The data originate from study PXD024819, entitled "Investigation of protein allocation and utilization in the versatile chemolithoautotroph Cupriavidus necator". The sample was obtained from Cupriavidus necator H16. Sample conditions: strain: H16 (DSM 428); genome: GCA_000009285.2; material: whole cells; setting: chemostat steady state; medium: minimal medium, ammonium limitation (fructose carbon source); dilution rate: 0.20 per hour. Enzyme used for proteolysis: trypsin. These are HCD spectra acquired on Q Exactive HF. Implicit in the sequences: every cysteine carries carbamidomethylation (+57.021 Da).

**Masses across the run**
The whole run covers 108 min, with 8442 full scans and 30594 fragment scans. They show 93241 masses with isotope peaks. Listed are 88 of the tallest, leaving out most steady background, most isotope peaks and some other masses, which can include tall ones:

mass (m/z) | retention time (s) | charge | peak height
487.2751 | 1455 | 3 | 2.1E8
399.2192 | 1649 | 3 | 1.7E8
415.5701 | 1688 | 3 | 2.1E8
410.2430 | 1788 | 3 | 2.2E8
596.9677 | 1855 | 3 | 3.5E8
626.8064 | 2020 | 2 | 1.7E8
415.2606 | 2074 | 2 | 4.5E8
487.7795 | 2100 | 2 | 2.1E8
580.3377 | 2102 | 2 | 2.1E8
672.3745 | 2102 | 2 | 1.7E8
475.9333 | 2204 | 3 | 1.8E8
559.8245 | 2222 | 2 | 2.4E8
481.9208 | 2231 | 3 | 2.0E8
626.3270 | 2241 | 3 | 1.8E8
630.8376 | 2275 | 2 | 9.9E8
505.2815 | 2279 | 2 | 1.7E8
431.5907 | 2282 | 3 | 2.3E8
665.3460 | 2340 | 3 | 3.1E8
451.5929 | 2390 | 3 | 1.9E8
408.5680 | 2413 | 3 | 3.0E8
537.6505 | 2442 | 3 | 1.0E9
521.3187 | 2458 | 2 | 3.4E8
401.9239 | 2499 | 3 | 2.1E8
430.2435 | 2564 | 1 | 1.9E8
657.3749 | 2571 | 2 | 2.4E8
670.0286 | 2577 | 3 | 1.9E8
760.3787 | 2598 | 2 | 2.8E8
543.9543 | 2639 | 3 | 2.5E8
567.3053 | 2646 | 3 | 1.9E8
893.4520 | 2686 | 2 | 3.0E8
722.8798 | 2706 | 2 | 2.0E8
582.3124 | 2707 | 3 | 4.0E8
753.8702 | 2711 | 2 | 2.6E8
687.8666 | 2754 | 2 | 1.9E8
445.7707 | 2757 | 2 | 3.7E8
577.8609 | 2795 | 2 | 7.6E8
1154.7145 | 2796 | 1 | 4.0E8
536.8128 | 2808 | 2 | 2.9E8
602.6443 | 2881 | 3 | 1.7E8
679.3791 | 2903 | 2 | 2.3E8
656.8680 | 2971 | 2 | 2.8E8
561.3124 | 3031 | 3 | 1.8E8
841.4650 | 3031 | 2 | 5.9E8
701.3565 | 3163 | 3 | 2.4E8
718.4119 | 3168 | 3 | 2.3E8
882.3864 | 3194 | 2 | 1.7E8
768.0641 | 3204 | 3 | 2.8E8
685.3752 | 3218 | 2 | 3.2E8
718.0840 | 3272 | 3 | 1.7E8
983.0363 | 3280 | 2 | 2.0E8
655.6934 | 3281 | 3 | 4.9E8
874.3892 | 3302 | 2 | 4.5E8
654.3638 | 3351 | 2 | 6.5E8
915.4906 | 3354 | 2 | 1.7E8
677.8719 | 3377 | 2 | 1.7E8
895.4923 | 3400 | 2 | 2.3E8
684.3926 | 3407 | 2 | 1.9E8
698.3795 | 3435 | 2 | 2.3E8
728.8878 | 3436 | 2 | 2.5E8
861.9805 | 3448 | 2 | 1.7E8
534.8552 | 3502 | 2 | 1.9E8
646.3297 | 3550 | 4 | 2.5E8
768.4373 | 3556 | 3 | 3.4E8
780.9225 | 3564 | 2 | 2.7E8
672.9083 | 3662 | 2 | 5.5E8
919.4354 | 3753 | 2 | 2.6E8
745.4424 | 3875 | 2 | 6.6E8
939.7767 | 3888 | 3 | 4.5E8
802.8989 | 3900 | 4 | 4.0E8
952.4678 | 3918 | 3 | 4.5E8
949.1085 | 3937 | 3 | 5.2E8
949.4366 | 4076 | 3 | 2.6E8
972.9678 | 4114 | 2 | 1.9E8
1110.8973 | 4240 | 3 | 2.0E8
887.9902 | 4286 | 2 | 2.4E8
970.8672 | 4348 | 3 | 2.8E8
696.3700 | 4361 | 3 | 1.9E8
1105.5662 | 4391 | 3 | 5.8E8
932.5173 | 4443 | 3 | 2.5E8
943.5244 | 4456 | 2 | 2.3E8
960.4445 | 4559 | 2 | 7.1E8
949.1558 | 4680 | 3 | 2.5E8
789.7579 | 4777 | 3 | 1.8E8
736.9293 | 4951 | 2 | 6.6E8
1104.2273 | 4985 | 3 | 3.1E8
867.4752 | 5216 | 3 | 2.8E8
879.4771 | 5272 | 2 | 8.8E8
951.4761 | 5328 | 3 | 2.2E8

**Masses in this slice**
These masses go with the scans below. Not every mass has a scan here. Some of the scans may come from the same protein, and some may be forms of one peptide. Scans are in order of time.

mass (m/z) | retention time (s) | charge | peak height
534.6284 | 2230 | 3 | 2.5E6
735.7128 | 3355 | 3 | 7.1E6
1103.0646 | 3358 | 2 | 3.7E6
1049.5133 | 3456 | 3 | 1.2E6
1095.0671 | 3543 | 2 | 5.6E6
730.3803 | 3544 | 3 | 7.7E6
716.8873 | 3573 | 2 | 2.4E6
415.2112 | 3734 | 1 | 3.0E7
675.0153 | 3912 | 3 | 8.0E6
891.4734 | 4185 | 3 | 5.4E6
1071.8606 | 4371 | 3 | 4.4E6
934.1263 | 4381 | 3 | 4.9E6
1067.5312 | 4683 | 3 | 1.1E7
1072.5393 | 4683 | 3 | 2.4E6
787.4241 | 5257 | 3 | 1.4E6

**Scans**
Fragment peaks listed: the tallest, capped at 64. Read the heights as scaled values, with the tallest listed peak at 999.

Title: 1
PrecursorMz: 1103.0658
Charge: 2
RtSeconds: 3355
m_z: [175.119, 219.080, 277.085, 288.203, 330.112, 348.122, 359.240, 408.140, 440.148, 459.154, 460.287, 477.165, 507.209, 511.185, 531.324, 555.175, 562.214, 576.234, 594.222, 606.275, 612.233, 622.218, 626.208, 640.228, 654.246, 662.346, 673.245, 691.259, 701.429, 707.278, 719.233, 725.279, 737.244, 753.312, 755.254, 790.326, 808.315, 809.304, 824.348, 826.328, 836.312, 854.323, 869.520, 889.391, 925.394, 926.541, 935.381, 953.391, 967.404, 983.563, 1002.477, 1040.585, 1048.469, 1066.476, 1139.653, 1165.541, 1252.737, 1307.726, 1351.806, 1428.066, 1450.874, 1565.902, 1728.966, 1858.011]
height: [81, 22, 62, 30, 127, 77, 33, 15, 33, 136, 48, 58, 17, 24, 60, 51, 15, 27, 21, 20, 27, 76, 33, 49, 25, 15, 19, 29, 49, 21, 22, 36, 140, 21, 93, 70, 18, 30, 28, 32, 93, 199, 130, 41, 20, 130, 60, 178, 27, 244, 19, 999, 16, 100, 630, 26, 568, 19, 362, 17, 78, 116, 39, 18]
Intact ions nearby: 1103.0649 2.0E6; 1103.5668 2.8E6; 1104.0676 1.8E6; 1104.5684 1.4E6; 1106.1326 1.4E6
Candidates, best first:
1. EAM[+15.9949]EYDVVIVGGGPAGLATAIR - confident, 99%
From: Electron transfer flavoprotein-ubiquinone oxidoreductase (fixC, Q0KC07)
Matched peaks:
1040.585: y12
1139.653: y13
1252.737: y14
1351.806: y15
983.563: y11
854.323: b7
953.391: b8
737.244: b6-H2O
459.154: b4-H2O
869.520: y9
926.541: y10
330.112: b3-H2O
1565.902: y17
1066.476: b9
755.254: b6
836.312: b7-H2O
175.119: y1
1450.874: y16
348.122: b3
622.218: b5-H2O
790.326: b7-CH4SO
277.085: internal M[+15.9949]E
531.324: y5
935.381: b8-H2O
477.165: b4
555.175: internal M[+15.9949]EYD
640.228: b5
701.429: y7
460.287: y4
889.391: b8-CH4SO
1728.966: y18
359.240: y3
440.148: internal M[+15.9949]EY
826.328: a7
288.203: y2
691.259: b6-CH4SO
612.233: a5
576.234: b5-CH4SO
1165.541: b10
511.185: internal AM[+15.9949]EY
219.080: internal AM[+15.9949]
925.394: a8
1002.477: b9-CH4SO
1858.011: y19
507.209: internal EYDV
1048.469: b9-H2O
408.140: internal EYD

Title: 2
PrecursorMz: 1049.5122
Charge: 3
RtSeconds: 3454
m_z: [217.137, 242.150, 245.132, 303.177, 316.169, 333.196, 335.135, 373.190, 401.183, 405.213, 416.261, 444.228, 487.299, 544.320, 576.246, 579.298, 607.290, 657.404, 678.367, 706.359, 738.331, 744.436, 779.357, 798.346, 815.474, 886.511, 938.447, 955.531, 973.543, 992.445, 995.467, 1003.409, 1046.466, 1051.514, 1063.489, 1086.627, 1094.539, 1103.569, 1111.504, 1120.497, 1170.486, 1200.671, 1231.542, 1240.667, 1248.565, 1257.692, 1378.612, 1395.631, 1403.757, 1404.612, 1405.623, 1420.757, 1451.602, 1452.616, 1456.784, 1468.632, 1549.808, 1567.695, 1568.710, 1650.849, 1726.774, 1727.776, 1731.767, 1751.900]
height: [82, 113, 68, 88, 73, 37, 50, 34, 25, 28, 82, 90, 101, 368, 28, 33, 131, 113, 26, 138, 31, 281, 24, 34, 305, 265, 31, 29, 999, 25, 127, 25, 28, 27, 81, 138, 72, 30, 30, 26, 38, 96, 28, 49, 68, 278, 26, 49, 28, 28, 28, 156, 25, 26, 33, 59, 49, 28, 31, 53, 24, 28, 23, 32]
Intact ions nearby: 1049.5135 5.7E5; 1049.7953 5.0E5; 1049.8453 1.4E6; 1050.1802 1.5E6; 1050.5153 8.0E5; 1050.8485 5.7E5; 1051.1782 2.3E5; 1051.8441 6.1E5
Candidates, best first:
1. AMLQYVGDNAGQFTTEYGNISAASIGAIQR - confident, 99%
From: DUF853 domain-containing protein (H16_A0917, Q0KD58)
Matched peaks:
973.543: y10
544.320: y5
815.474: y8
744.436: y7
1257.692: y13
886.511: y9
1420.757: y14
706.359: b6
1086.627: y11
607.290: b5
657.404: y6
242.150: internal LQ
487.299: y4
1200.671: y12
444.228: b4
303.177: y2
416.261: y3
1063.489: b10
316.169: b3
1248.565: b12
1650.849: y16
335.135: internal YGN
1549.808: y15
1395.631: b13
1240.667: y13-NH3
373.190: internal MLQ
579.298: a5
1751.900: y17
955.531: y10-H2O
1046.466: b10-NH3
1727.776: b16 M+1
405.213: internal LQY
1231.542: b12-NH3
678.367: a6
1378.612: b13-NH3
992.445: b9
1726.774: b16
Apparently also in the isolation window: MLVDGECDHLPEQAFYM[+15.9949]VGSIDEAFEK (3+, m/z 1049.47): b2 245.132, y6 738.331, y8 938.447, y9 995.467, y10 1094.539, b10 1170.486

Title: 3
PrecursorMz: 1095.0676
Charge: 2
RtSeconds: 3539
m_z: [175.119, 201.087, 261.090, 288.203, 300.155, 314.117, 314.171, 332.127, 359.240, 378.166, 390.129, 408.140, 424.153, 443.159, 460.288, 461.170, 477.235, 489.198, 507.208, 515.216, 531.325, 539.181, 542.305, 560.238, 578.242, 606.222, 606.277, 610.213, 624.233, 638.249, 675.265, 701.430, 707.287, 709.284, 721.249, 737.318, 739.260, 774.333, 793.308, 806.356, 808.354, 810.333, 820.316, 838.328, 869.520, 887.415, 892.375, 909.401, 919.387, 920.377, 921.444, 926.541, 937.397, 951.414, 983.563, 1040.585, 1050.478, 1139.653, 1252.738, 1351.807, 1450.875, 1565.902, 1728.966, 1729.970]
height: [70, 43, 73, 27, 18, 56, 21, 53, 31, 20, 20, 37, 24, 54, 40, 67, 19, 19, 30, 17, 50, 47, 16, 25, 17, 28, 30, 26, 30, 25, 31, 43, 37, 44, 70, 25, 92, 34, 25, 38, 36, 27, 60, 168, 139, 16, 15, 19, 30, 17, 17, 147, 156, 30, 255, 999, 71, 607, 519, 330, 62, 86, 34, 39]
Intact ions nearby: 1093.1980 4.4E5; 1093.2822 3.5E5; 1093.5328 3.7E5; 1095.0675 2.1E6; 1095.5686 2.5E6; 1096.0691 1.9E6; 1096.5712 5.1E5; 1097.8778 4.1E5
Relative to scan 1, this peptide measures about 16.00 Da lighter. Shared peaks include scan 1's y11, y12, y13, y14, y15, y16, y17 and y18. Moved by the same mass: scan 1's b3 to 332.127, b4 to 461.170, b5 to 624.233, b6 to 739.260, b7 to 838.328.
Candidates, best first:
1. EAMEYDVVIVGGGPAGLATAIR - confident, 99%
From: Electron transfer flavoprotein-ubiquinone oxidoreductase (fixC, Q0KC07)
Matched peaks:
1040.585: y12
1139.653: y13
1252.738: y14
1351.807: y15
983.563: y11
838.328: b7
937.397: b8
926.541: y10
869.520: y9
739.260: b6
1565.902: y17
261.090: internal ME
1050.478: b9
175.119: y1
721.249: b6-H2O
461.170: b4
1450.875: y16
820.316: b7-H2O
314.117: b3-H2O
443.159: b4-H2O
332.127: b3
531.325: y5
539.181: internal MEYD
701.430: y7
201.087: b2
460.288: y4
1729.970: y18 M+1
408.140: internal EYD
1728.966: y18
359.240: y3
507.208: internal EYDV
624.233: b5
919.387: b8-H2O
606.222: b5-H2O
810.333: a7
288.203: y2
424.153: internal MEY
314.171: internal DVV
378.166: internal YDV
390.129: internal EYD-H2O
477.235: internal YDVV
909.401: a8

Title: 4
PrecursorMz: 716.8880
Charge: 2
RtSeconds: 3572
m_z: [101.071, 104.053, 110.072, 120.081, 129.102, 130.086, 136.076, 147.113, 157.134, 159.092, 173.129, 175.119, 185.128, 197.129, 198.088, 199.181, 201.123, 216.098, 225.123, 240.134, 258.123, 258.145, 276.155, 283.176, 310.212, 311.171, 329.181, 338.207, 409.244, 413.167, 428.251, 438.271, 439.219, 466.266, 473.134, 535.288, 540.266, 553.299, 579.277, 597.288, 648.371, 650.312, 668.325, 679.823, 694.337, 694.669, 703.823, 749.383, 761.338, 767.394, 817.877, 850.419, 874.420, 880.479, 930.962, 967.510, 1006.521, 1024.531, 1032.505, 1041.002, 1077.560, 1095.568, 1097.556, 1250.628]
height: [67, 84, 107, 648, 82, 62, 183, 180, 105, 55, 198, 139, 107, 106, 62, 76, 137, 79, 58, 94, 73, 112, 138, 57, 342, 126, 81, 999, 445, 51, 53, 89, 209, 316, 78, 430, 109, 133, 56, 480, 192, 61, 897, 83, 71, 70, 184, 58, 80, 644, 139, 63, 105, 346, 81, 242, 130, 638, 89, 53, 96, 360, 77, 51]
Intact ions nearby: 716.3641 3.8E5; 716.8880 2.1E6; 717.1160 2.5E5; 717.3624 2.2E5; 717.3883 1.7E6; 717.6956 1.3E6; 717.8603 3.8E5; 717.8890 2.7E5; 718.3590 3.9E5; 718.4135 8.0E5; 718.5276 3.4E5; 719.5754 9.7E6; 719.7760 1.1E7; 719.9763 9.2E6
Candidates, best first:
1. [-17.0265]-QLIAGSLVAGTYEK - confident, 99%
From: DUF853 domain-containing protein (H16_A0917, Q0KD58)
Matched peaks:
338.207: b3
668.325: y6
767.394: y7
1024.531: y10
597.288: y5
409.244: b4
535.288: b6-H2O
1095.568: y11
880.479: y8
310.212: a3
466.266: b5
967.510: y9
439.219: y3
173.129: internal SL-CO
648.371: b7-H2O
136.076: Y immonium
147.113: y1
276.155: y2
201.123: internal SL
553.299: b6
1006.521: y10-H2O
258.145: y2-H2O
540.266: y4
185.128: internal IA
197.129: a2
157.134: internal IA-CO
1077.560: y11-H2O
438.271: a5
129.102: y1-H2O
329.181: internal IAGS
216.098: internal AGS
101.071: Q immonium
198.088: internal AGS-H2O
130.086: y1-NH3
650.312: y6-H2O
225.123: b2
749.383: y7-H2O
579.277: y5-H2O

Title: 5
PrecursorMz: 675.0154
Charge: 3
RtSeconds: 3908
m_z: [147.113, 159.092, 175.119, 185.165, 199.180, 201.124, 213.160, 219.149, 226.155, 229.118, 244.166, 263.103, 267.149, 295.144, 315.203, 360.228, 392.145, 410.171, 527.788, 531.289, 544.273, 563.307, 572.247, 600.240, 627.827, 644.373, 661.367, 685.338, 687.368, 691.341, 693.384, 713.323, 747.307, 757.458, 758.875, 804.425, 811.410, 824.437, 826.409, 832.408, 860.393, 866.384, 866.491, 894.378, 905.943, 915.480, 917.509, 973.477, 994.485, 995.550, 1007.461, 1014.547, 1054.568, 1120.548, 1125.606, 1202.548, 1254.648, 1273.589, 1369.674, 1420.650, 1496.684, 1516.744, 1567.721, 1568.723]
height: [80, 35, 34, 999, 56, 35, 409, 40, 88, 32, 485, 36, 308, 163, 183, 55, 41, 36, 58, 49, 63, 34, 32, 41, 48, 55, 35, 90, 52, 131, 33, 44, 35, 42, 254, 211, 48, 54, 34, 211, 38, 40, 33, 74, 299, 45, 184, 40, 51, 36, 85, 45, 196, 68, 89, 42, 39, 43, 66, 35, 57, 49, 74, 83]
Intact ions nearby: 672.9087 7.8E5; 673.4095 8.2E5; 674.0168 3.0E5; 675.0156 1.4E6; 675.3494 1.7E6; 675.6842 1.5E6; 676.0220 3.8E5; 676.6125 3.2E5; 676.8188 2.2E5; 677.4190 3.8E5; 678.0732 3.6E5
Candidates, best first:
1. LVFFFDEAHLLFNDAPK - confident, 99%
From: DUF853 domain-containing protein (H16_A0917, Q0KD58)
Matched peaks:
185.165: a2
244.166: y2
213.160: b2
267.149: internal FF-CO
905.943: y15^2+
758.875: y13^2+
804.425: y7
832.408: y14^2+
1054.568: y9
917.509: y8
315.203: y3
295.144: internal FF
691.341: y6
685.338: y12^2+
1125.606: y10
226.155: y2-H2O
147.113: y1
1369.674: y12
544.273: y5
527.788: y9^2+
360.228: b3
1516.744: y13
627.827: y11^2+
392.145: internal FDE
1254.648: y11
263.103: internal FD
410.171: internal FFD
563.307: y10^2+

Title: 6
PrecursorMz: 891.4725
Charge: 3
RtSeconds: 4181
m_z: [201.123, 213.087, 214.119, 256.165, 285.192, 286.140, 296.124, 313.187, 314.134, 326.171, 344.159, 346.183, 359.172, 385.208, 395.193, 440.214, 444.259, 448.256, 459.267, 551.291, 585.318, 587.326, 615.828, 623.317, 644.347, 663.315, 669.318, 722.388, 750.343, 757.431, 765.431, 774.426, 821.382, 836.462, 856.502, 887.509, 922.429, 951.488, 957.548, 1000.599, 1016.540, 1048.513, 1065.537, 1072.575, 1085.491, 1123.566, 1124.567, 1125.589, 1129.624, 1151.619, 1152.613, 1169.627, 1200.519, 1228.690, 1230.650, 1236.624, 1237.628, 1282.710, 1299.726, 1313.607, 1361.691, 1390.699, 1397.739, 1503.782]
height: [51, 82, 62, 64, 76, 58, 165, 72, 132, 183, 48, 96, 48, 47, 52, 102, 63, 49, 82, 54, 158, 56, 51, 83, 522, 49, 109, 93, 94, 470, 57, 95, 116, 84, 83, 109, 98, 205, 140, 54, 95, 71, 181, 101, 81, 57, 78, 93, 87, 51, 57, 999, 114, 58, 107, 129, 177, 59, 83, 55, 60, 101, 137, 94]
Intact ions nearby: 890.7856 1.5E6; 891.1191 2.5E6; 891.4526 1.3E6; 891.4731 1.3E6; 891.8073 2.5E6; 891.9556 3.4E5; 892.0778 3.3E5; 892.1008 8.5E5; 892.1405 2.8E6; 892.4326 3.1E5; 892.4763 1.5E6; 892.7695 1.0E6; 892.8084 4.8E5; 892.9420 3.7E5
Candidates, best first:
1. GVGVYFVTQNPIDIPDTVLGQLGNR - confident, 99%
From: DUF853 domain-containing protein (H16_A0917, Q0KD58)
Matched peaks:
1169.627: y11
644.347: y6
757.431: y7
951.488: b9
326.171: internal PID
1065.537: b10
296.124: internal PDT-H2O
585.318: y11^2+
957.548: y9
1397.739: y13
314.134: internal PDT
440.214: internal NPID
1072.575: y10
1390.699: b13
346.183: y3
1016.540: y19-H2O^2+
1503.782: b14
722.388: b7
856.502: y8
623.317: b6
213.087: internal PD
459.267: y4
285.192: a4
313.187: b4
1048.513: b10-NH3
256.165: internal VGV
214.119: b3
1282.710: y12
1152.613: y11-H2O M+1
587.326: y5
201.123: internal VT
1151.619: y11-H2O
344.159: internal TQN

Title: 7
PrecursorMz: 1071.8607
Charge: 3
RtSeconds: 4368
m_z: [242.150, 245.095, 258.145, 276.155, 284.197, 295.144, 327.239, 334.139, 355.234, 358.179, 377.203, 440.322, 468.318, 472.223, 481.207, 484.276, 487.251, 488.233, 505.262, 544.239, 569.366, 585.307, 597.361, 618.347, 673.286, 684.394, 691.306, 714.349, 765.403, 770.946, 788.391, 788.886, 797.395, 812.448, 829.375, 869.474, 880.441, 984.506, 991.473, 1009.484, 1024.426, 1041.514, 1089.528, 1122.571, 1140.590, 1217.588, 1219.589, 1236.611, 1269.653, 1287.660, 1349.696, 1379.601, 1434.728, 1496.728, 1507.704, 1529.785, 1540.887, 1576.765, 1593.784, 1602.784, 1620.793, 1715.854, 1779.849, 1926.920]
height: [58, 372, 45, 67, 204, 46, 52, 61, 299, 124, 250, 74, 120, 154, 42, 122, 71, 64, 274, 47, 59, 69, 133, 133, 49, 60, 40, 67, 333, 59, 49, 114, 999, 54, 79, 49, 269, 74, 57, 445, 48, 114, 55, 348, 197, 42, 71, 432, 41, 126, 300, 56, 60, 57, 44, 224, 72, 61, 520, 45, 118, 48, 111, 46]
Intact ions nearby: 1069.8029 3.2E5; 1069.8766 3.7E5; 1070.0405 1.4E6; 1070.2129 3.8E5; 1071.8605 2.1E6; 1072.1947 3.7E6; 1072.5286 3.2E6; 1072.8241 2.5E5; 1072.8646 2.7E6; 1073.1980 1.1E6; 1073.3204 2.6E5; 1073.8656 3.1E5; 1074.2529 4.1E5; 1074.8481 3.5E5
Candidates, best first:
1. GLIALESQGGDVFFGEPM[+15.9949]LNLEDFIQTEK - confident, 99%
From: DUF853 domain-containing protein (H16_A0917, Q0KD58)
Matched peaks:
797.395: y13^2+
1593.784: y13
1009.484: y8
1236.611: y10
245.095: internal PM[+15.9949]
1122.571: y9
1349.696: y11
355.234: b4
505.262: y4
880.441: y7
377.203: y3
1529.785: y13-CH4SO
284.197: b3
1140.590: b12
472.223: internal PM[+15.9949]LN
597.361: b6
618.347: y5
1287.660: b13
358.179: internal PM[+15.9949]L
468.318: b5
1620.793: b16
1041.514: b11
788.886: y13-NH3^2+
1779.849: y15
440.322: a5
487.251: y4-H2O
1219.589: y10-NH3
585.307: internal PM[+15.9949]LNL
276.155: y2
714.349: internal PM[+15.9949]LNLE
488.233: y4-NH3
1576.765: y13-NH3
334.139: internal FGE
684.394: b7
1434.728: b14
569.366: a6
242.150: internal IQ
991.473: y8-H2O
1496.728: y12
812.448: b8
327.239: a4
788.391: y13-H2O^2+
869.474: b9
1715.854: y15-CH4SO
295.144: internal FF
1926.920: y16
258.145: y2-H2O
1602.784: b16-H2O
481.207: internal FFGE
1269.653: b13-H2O

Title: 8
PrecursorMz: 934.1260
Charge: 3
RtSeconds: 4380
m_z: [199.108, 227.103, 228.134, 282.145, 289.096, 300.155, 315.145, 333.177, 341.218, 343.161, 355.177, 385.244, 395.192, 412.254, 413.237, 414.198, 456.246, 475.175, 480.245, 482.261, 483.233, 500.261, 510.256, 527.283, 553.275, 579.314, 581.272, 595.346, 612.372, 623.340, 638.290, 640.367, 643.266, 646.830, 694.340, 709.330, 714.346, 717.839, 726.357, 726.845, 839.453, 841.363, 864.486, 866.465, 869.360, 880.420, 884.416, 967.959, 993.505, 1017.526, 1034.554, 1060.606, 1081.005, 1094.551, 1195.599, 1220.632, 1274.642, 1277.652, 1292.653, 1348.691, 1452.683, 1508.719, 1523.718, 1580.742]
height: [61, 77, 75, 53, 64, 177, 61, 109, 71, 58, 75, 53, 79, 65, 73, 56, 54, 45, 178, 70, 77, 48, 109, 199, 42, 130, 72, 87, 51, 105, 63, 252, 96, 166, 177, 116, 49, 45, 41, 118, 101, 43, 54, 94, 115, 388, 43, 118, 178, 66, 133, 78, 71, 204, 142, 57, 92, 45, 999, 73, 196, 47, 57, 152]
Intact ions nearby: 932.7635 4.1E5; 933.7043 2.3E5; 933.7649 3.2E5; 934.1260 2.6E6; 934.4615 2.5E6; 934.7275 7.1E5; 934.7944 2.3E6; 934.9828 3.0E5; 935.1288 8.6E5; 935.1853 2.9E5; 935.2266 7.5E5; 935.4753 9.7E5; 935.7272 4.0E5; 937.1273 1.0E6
Candidates, best first:
1. LADLNLPEPAWGACPTTLWDVFGEK - confident, 99%
From: DUF853 domain-containing protein (H16_A0917, Q0KD58)
Matched peaks:
1292.653: y11
880.420: y7
640.367: b6
1094.551: y9
527.283: b5
1452.683: y12
993.505: y8
480.245: y4
300.155: b3
694.340: y6
646.830: y11^2+
1580.742: y14
1195.599: y10
1034.554: b10
579.314: y5
726.845: y12^2+
967.959: y17^2+
510.256: b5-NH3
333.177: y3
623.340: b6-NH3
643.266: internal PAWGAC
866.465: b8
1274.642: y11-H2O
395.192: internal PEPA
483.233: internal PAWGA
227.103: internal PE
228.134: internal LN
355.177: internal PAW
413.237: b4
1348.691: b13
581.272: internal PEPAW
341.218: internal LNL
1081.005: y19^2+
1017.526: b10-NH3
289.096: internal GAC
638.290: internal PEPAWG
315.145: internal AWG
199.108: internal PT
343.161: internal DLN
1220.632: b11
1523.718: y13
414.198: internal ADLN
456.246: internal DLNL
385.244: a4
282.145: b3-H2O
612.372: a6
714.346: internal PTTLWD
1508.719: b14
1277.652: b12
475.175: internal WGAC
717.839: y12-H2O^2+

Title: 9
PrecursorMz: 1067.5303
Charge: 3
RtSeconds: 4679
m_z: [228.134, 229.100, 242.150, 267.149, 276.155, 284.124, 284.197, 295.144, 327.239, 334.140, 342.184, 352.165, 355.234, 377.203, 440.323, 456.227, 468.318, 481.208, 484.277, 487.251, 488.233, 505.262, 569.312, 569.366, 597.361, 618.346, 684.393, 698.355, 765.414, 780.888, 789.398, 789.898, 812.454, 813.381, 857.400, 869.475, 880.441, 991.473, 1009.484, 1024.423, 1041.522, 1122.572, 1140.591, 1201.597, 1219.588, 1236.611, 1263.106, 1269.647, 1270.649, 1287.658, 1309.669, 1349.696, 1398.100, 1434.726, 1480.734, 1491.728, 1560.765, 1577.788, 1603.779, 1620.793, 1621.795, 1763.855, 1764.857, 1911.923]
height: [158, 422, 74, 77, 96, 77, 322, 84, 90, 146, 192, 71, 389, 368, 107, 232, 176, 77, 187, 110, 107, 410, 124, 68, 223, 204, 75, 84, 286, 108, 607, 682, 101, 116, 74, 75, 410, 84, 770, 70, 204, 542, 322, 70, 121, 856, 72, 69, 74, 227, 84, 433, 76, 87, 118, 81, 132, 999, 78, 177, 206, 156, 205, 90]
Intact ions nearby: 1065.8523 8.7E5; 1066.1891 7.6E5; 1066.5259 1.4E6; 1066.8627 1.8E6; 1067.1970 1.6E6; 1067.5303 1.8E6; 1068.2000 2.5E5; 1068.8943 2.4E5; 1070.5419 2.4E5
Candidates, best first:
1. GLIALESQGGDVFFGEPMLNLEDFIQTEK with an M+3 precursor - confident, 99%
From: DUF853 domain-containing protein (H16_A0917, Q0KD58)
Matched peaks:
1577.788: y13
1236.611: y10
1009.484: y8
789.898: y13^2+ M+1
789.398: y13^2+
1122.572: y9
1349.696: y11
229.100: internal PM
505.262: y4
880.441: y7
355.234: b4
377.203: y3
284.197: b3
1140.591: b12
765.414: y6
456.227: internal PMLN
1287.658: b13
597.361: b6
1621.795: b16 M+1
1764.857: y15 M+1
618.346: y5
1041.522: b11
342.184: internal PML
1620.793: b16
468.318: b5
228.134: internal LN
1763.855: y15
334.140: internal FGE
1560.765: y13-NH3
569.312: internal PMLNL
1219.588: y10-NH3
1480.734: y12
487.251: y4-H2O
780.888: y13-NH3^2+
440.323: a5
488.233: y4-NH3
812.454: b8
276.155: y2
327.239: a4
1434.726: b14
991.473: y8-H2O
698.355: internal PMLNLE
295.144: internal FF
1603.779: b16-NH3
267.149: internal FF-CO
481.208: internal FFGE
284.124: internal GEP
869.475: b9
684.393: b7
1270.649: b13-H2O M+1
242.150: internal IQ
352.165: internal FFG
1269.647: b13-H2O
569.366: a6

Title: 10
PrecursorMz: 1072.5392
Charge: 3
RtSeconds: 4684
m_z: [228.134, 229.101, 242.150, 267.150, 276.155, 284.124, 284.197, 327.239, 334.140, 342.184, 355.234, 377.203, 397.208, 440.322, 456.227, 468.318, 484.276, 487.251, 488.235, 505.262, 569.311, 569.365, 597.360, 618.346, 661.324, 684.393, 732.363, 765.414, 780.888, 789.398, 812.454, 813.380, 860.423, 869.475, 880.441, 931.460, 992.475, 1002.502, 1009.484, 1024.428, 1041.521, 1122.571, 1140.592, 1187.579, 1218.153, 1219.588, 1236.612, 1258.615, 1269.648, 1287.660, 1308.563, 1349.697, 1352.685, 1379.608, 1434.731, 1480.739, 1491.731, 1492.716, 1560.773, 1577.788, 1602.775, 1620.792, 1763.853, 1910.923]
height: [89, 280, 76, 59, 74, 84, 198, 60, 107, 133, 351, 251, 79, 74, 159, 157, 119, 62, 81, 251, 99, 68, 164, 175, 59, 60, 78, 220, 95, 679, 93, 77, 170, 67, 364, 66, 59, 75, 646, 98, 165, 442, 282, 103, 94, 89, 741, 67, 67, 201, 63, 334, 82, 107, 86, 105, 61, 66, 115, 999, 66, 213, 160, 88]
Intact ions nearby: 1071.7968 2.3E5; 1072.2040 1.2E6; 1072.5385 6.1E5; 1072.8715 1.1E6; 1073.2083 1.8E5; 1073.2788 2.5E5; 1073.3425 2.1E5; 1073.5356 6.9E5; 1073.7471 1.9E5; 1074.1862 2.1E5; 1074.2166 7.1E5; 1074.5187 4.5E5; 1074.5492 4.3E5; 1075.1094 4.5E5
Candidates, best first:
1. GLIALESQGGDVFFGEPM[+15.9949]LNLEDFIQTEK with an M+2 precursor - fairly confident, 85%
From: DUF853 domain-containing protein (H16_A0917, Q0KD58)
Matched peaks:
1236.612: y10
1009.484: y8
1122.571: y9
880.441: y7
355.234: b4
1349.697: y11
1140.592: b12
505.262: y4
377.203: y3
765.414: y6
1620.792: b16
1287.660: b13
284.197: b3
618.346: y5
1041.521: b11
597.360: b6
468.318: b5
334.140: internal FGE
812.454: b8
1219.588: y10-NH3
228.134: internal LN
1434.731: b14
284.124: internal GEP
488.235: y4-NH3
242.150: internal IQ
276.155: y2
440.322: a5
569.365: a6
1269.648: b13-H2O
869.475: b9
1602.775: b16-H2O
487.251: y4-H2O
327.239: a4
684.393: b7

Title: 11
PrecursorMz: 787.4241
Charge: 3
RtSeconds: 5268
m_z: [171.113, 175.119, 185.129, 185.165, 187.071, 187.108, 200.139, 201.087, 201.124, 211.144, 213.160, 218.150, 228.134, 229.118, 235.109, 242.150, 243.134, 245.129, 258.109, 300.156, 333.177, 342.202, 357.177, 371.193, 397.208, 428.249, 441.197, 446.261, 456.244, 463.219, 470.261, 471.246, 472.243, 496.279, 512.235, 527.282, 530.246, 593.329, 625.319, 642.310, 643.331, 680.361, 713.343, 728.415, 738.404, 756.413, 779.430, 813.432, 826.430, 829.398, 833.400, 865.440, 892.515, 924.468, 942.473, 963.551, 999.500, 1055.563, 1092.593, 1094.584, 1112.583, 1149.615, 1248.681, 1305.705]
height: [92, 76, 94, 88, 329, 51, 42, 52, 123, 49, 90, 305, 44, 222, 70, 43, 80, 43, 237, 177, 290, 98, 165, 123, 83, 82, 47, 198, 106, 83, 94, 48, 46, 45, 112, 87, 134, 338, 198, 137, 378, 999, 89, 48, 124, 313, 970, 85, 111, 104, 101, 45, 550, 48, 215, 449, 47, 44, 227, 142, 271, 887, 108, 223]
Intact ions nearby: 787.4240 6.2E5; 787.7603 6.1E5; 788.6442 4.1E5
Candidates, best first:
1. LDLETAIGELGVGEALVSFLDAK - confident, 99%
From: DUF853 domain-containing protein (H16_A0917, Q0KD58)
Matched peaks:
680.361: y6
779.430: y7
1149.615: y11
892.515: y8
963.551: y9
643.331: b6
593.329: y5
187.071: internal GE
756.413: b7
218.150: y2
333.177: y3
1112.583: b11
258.109: internal GEA
1092.593: y10
1305.705: y13
229.118: b2
942.473: b9
446.261: y4
625.319: b6-H2O
300.156: internal IGE
357.177: internal GELG
738.404: b7-H2O
371.193: internal AIGE
201.124: a2
1248.681: y12
342.202: b3
185.129: internal AI
171.113: internal IG
213.160: internal LV
185.165: internal LV-CO
813.432: b8
463.219: internal SFLD
428.249: y4-H2O
243.134: internal LE
235.109: internal SF
201.087: internal EA
187.108: internal VS
924.468: b9-H2O
728.415: a7
471.246: b4
1055.563: b10
242.150: internal AIG
200.139: y2-H2O

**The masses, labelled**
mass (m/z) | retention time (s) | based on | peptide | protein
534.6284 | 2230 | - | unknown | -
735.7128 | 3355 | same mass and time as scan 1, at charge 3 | EAM[+15.9949]EYDVVIVGGGPAGLATAIR | fixC
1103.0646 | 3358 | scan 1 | EAM[+15.9949]EYDVVIVGGGPAGLATAIR | fixC
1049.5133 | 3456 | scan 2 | AMLQYVGDNAGQFTTEYGNISAASIGAIQR | DUF853 domain-containing protein (Q0KD58)
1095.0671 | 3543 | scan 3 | EAMEYDVVIVGGGPAGLATAIR | fixC
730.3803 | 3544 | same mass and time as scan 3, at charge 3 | EAMEYDVVIVGGGPAGLATAIR | fixC
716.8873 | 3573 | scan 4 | [-17.0265]-QLIAGSLVAGTYEK | DUF853 domain-containing protein (Q0KD58)
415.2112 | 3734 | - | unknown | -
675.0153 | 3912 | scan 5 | LVFFFDEAHLLFNDAPK | DUF853 domain-containing protein (Q0KD58)
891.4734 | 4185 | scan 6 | GVGVYFVTQNPIDIPDTVLGQLGNR | DUF853 domain-containing protein (Q0KD58)
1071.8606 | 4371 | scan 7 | GLIALESQGGDVFFGEPM[+15.9949]LNLEDFIQTEK | DUF853 domain-containing protein (Q0KD58)
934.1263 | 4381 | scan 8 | LADLNLPEPAWGACPTTLWDVFGEK | DUF853 domain-containing protein (Q0KD58)
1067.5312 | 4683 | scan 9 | GLIALESQGGDVFFGEPMLNLEDFIQTEK with an M+3 precursor | DUF853 domain-containing protein (Q0KD58)
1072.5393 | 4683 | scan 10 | GLIALESQGGDVFFGEPM[+15.9949]LNLEDFIQTEK with an M+2 precursor | DUF853 domain-containing protein (Q0KD58)
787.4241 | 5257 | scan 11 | LDLETAIGELGVGEALVSFLDAK | DUF853 domain-containing protein (Q0KD58)

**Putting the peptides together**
- Scans 2, 4, 5, 6, 7, 8, 9, 10 and 11: 7 peptides of DUF853 domain-containing protein (H16_A0917, Q0KD58). These scans cover residues 80-104, 156-214, 260-276, 293-317, 346-368 and 396-409 of its 508 residues.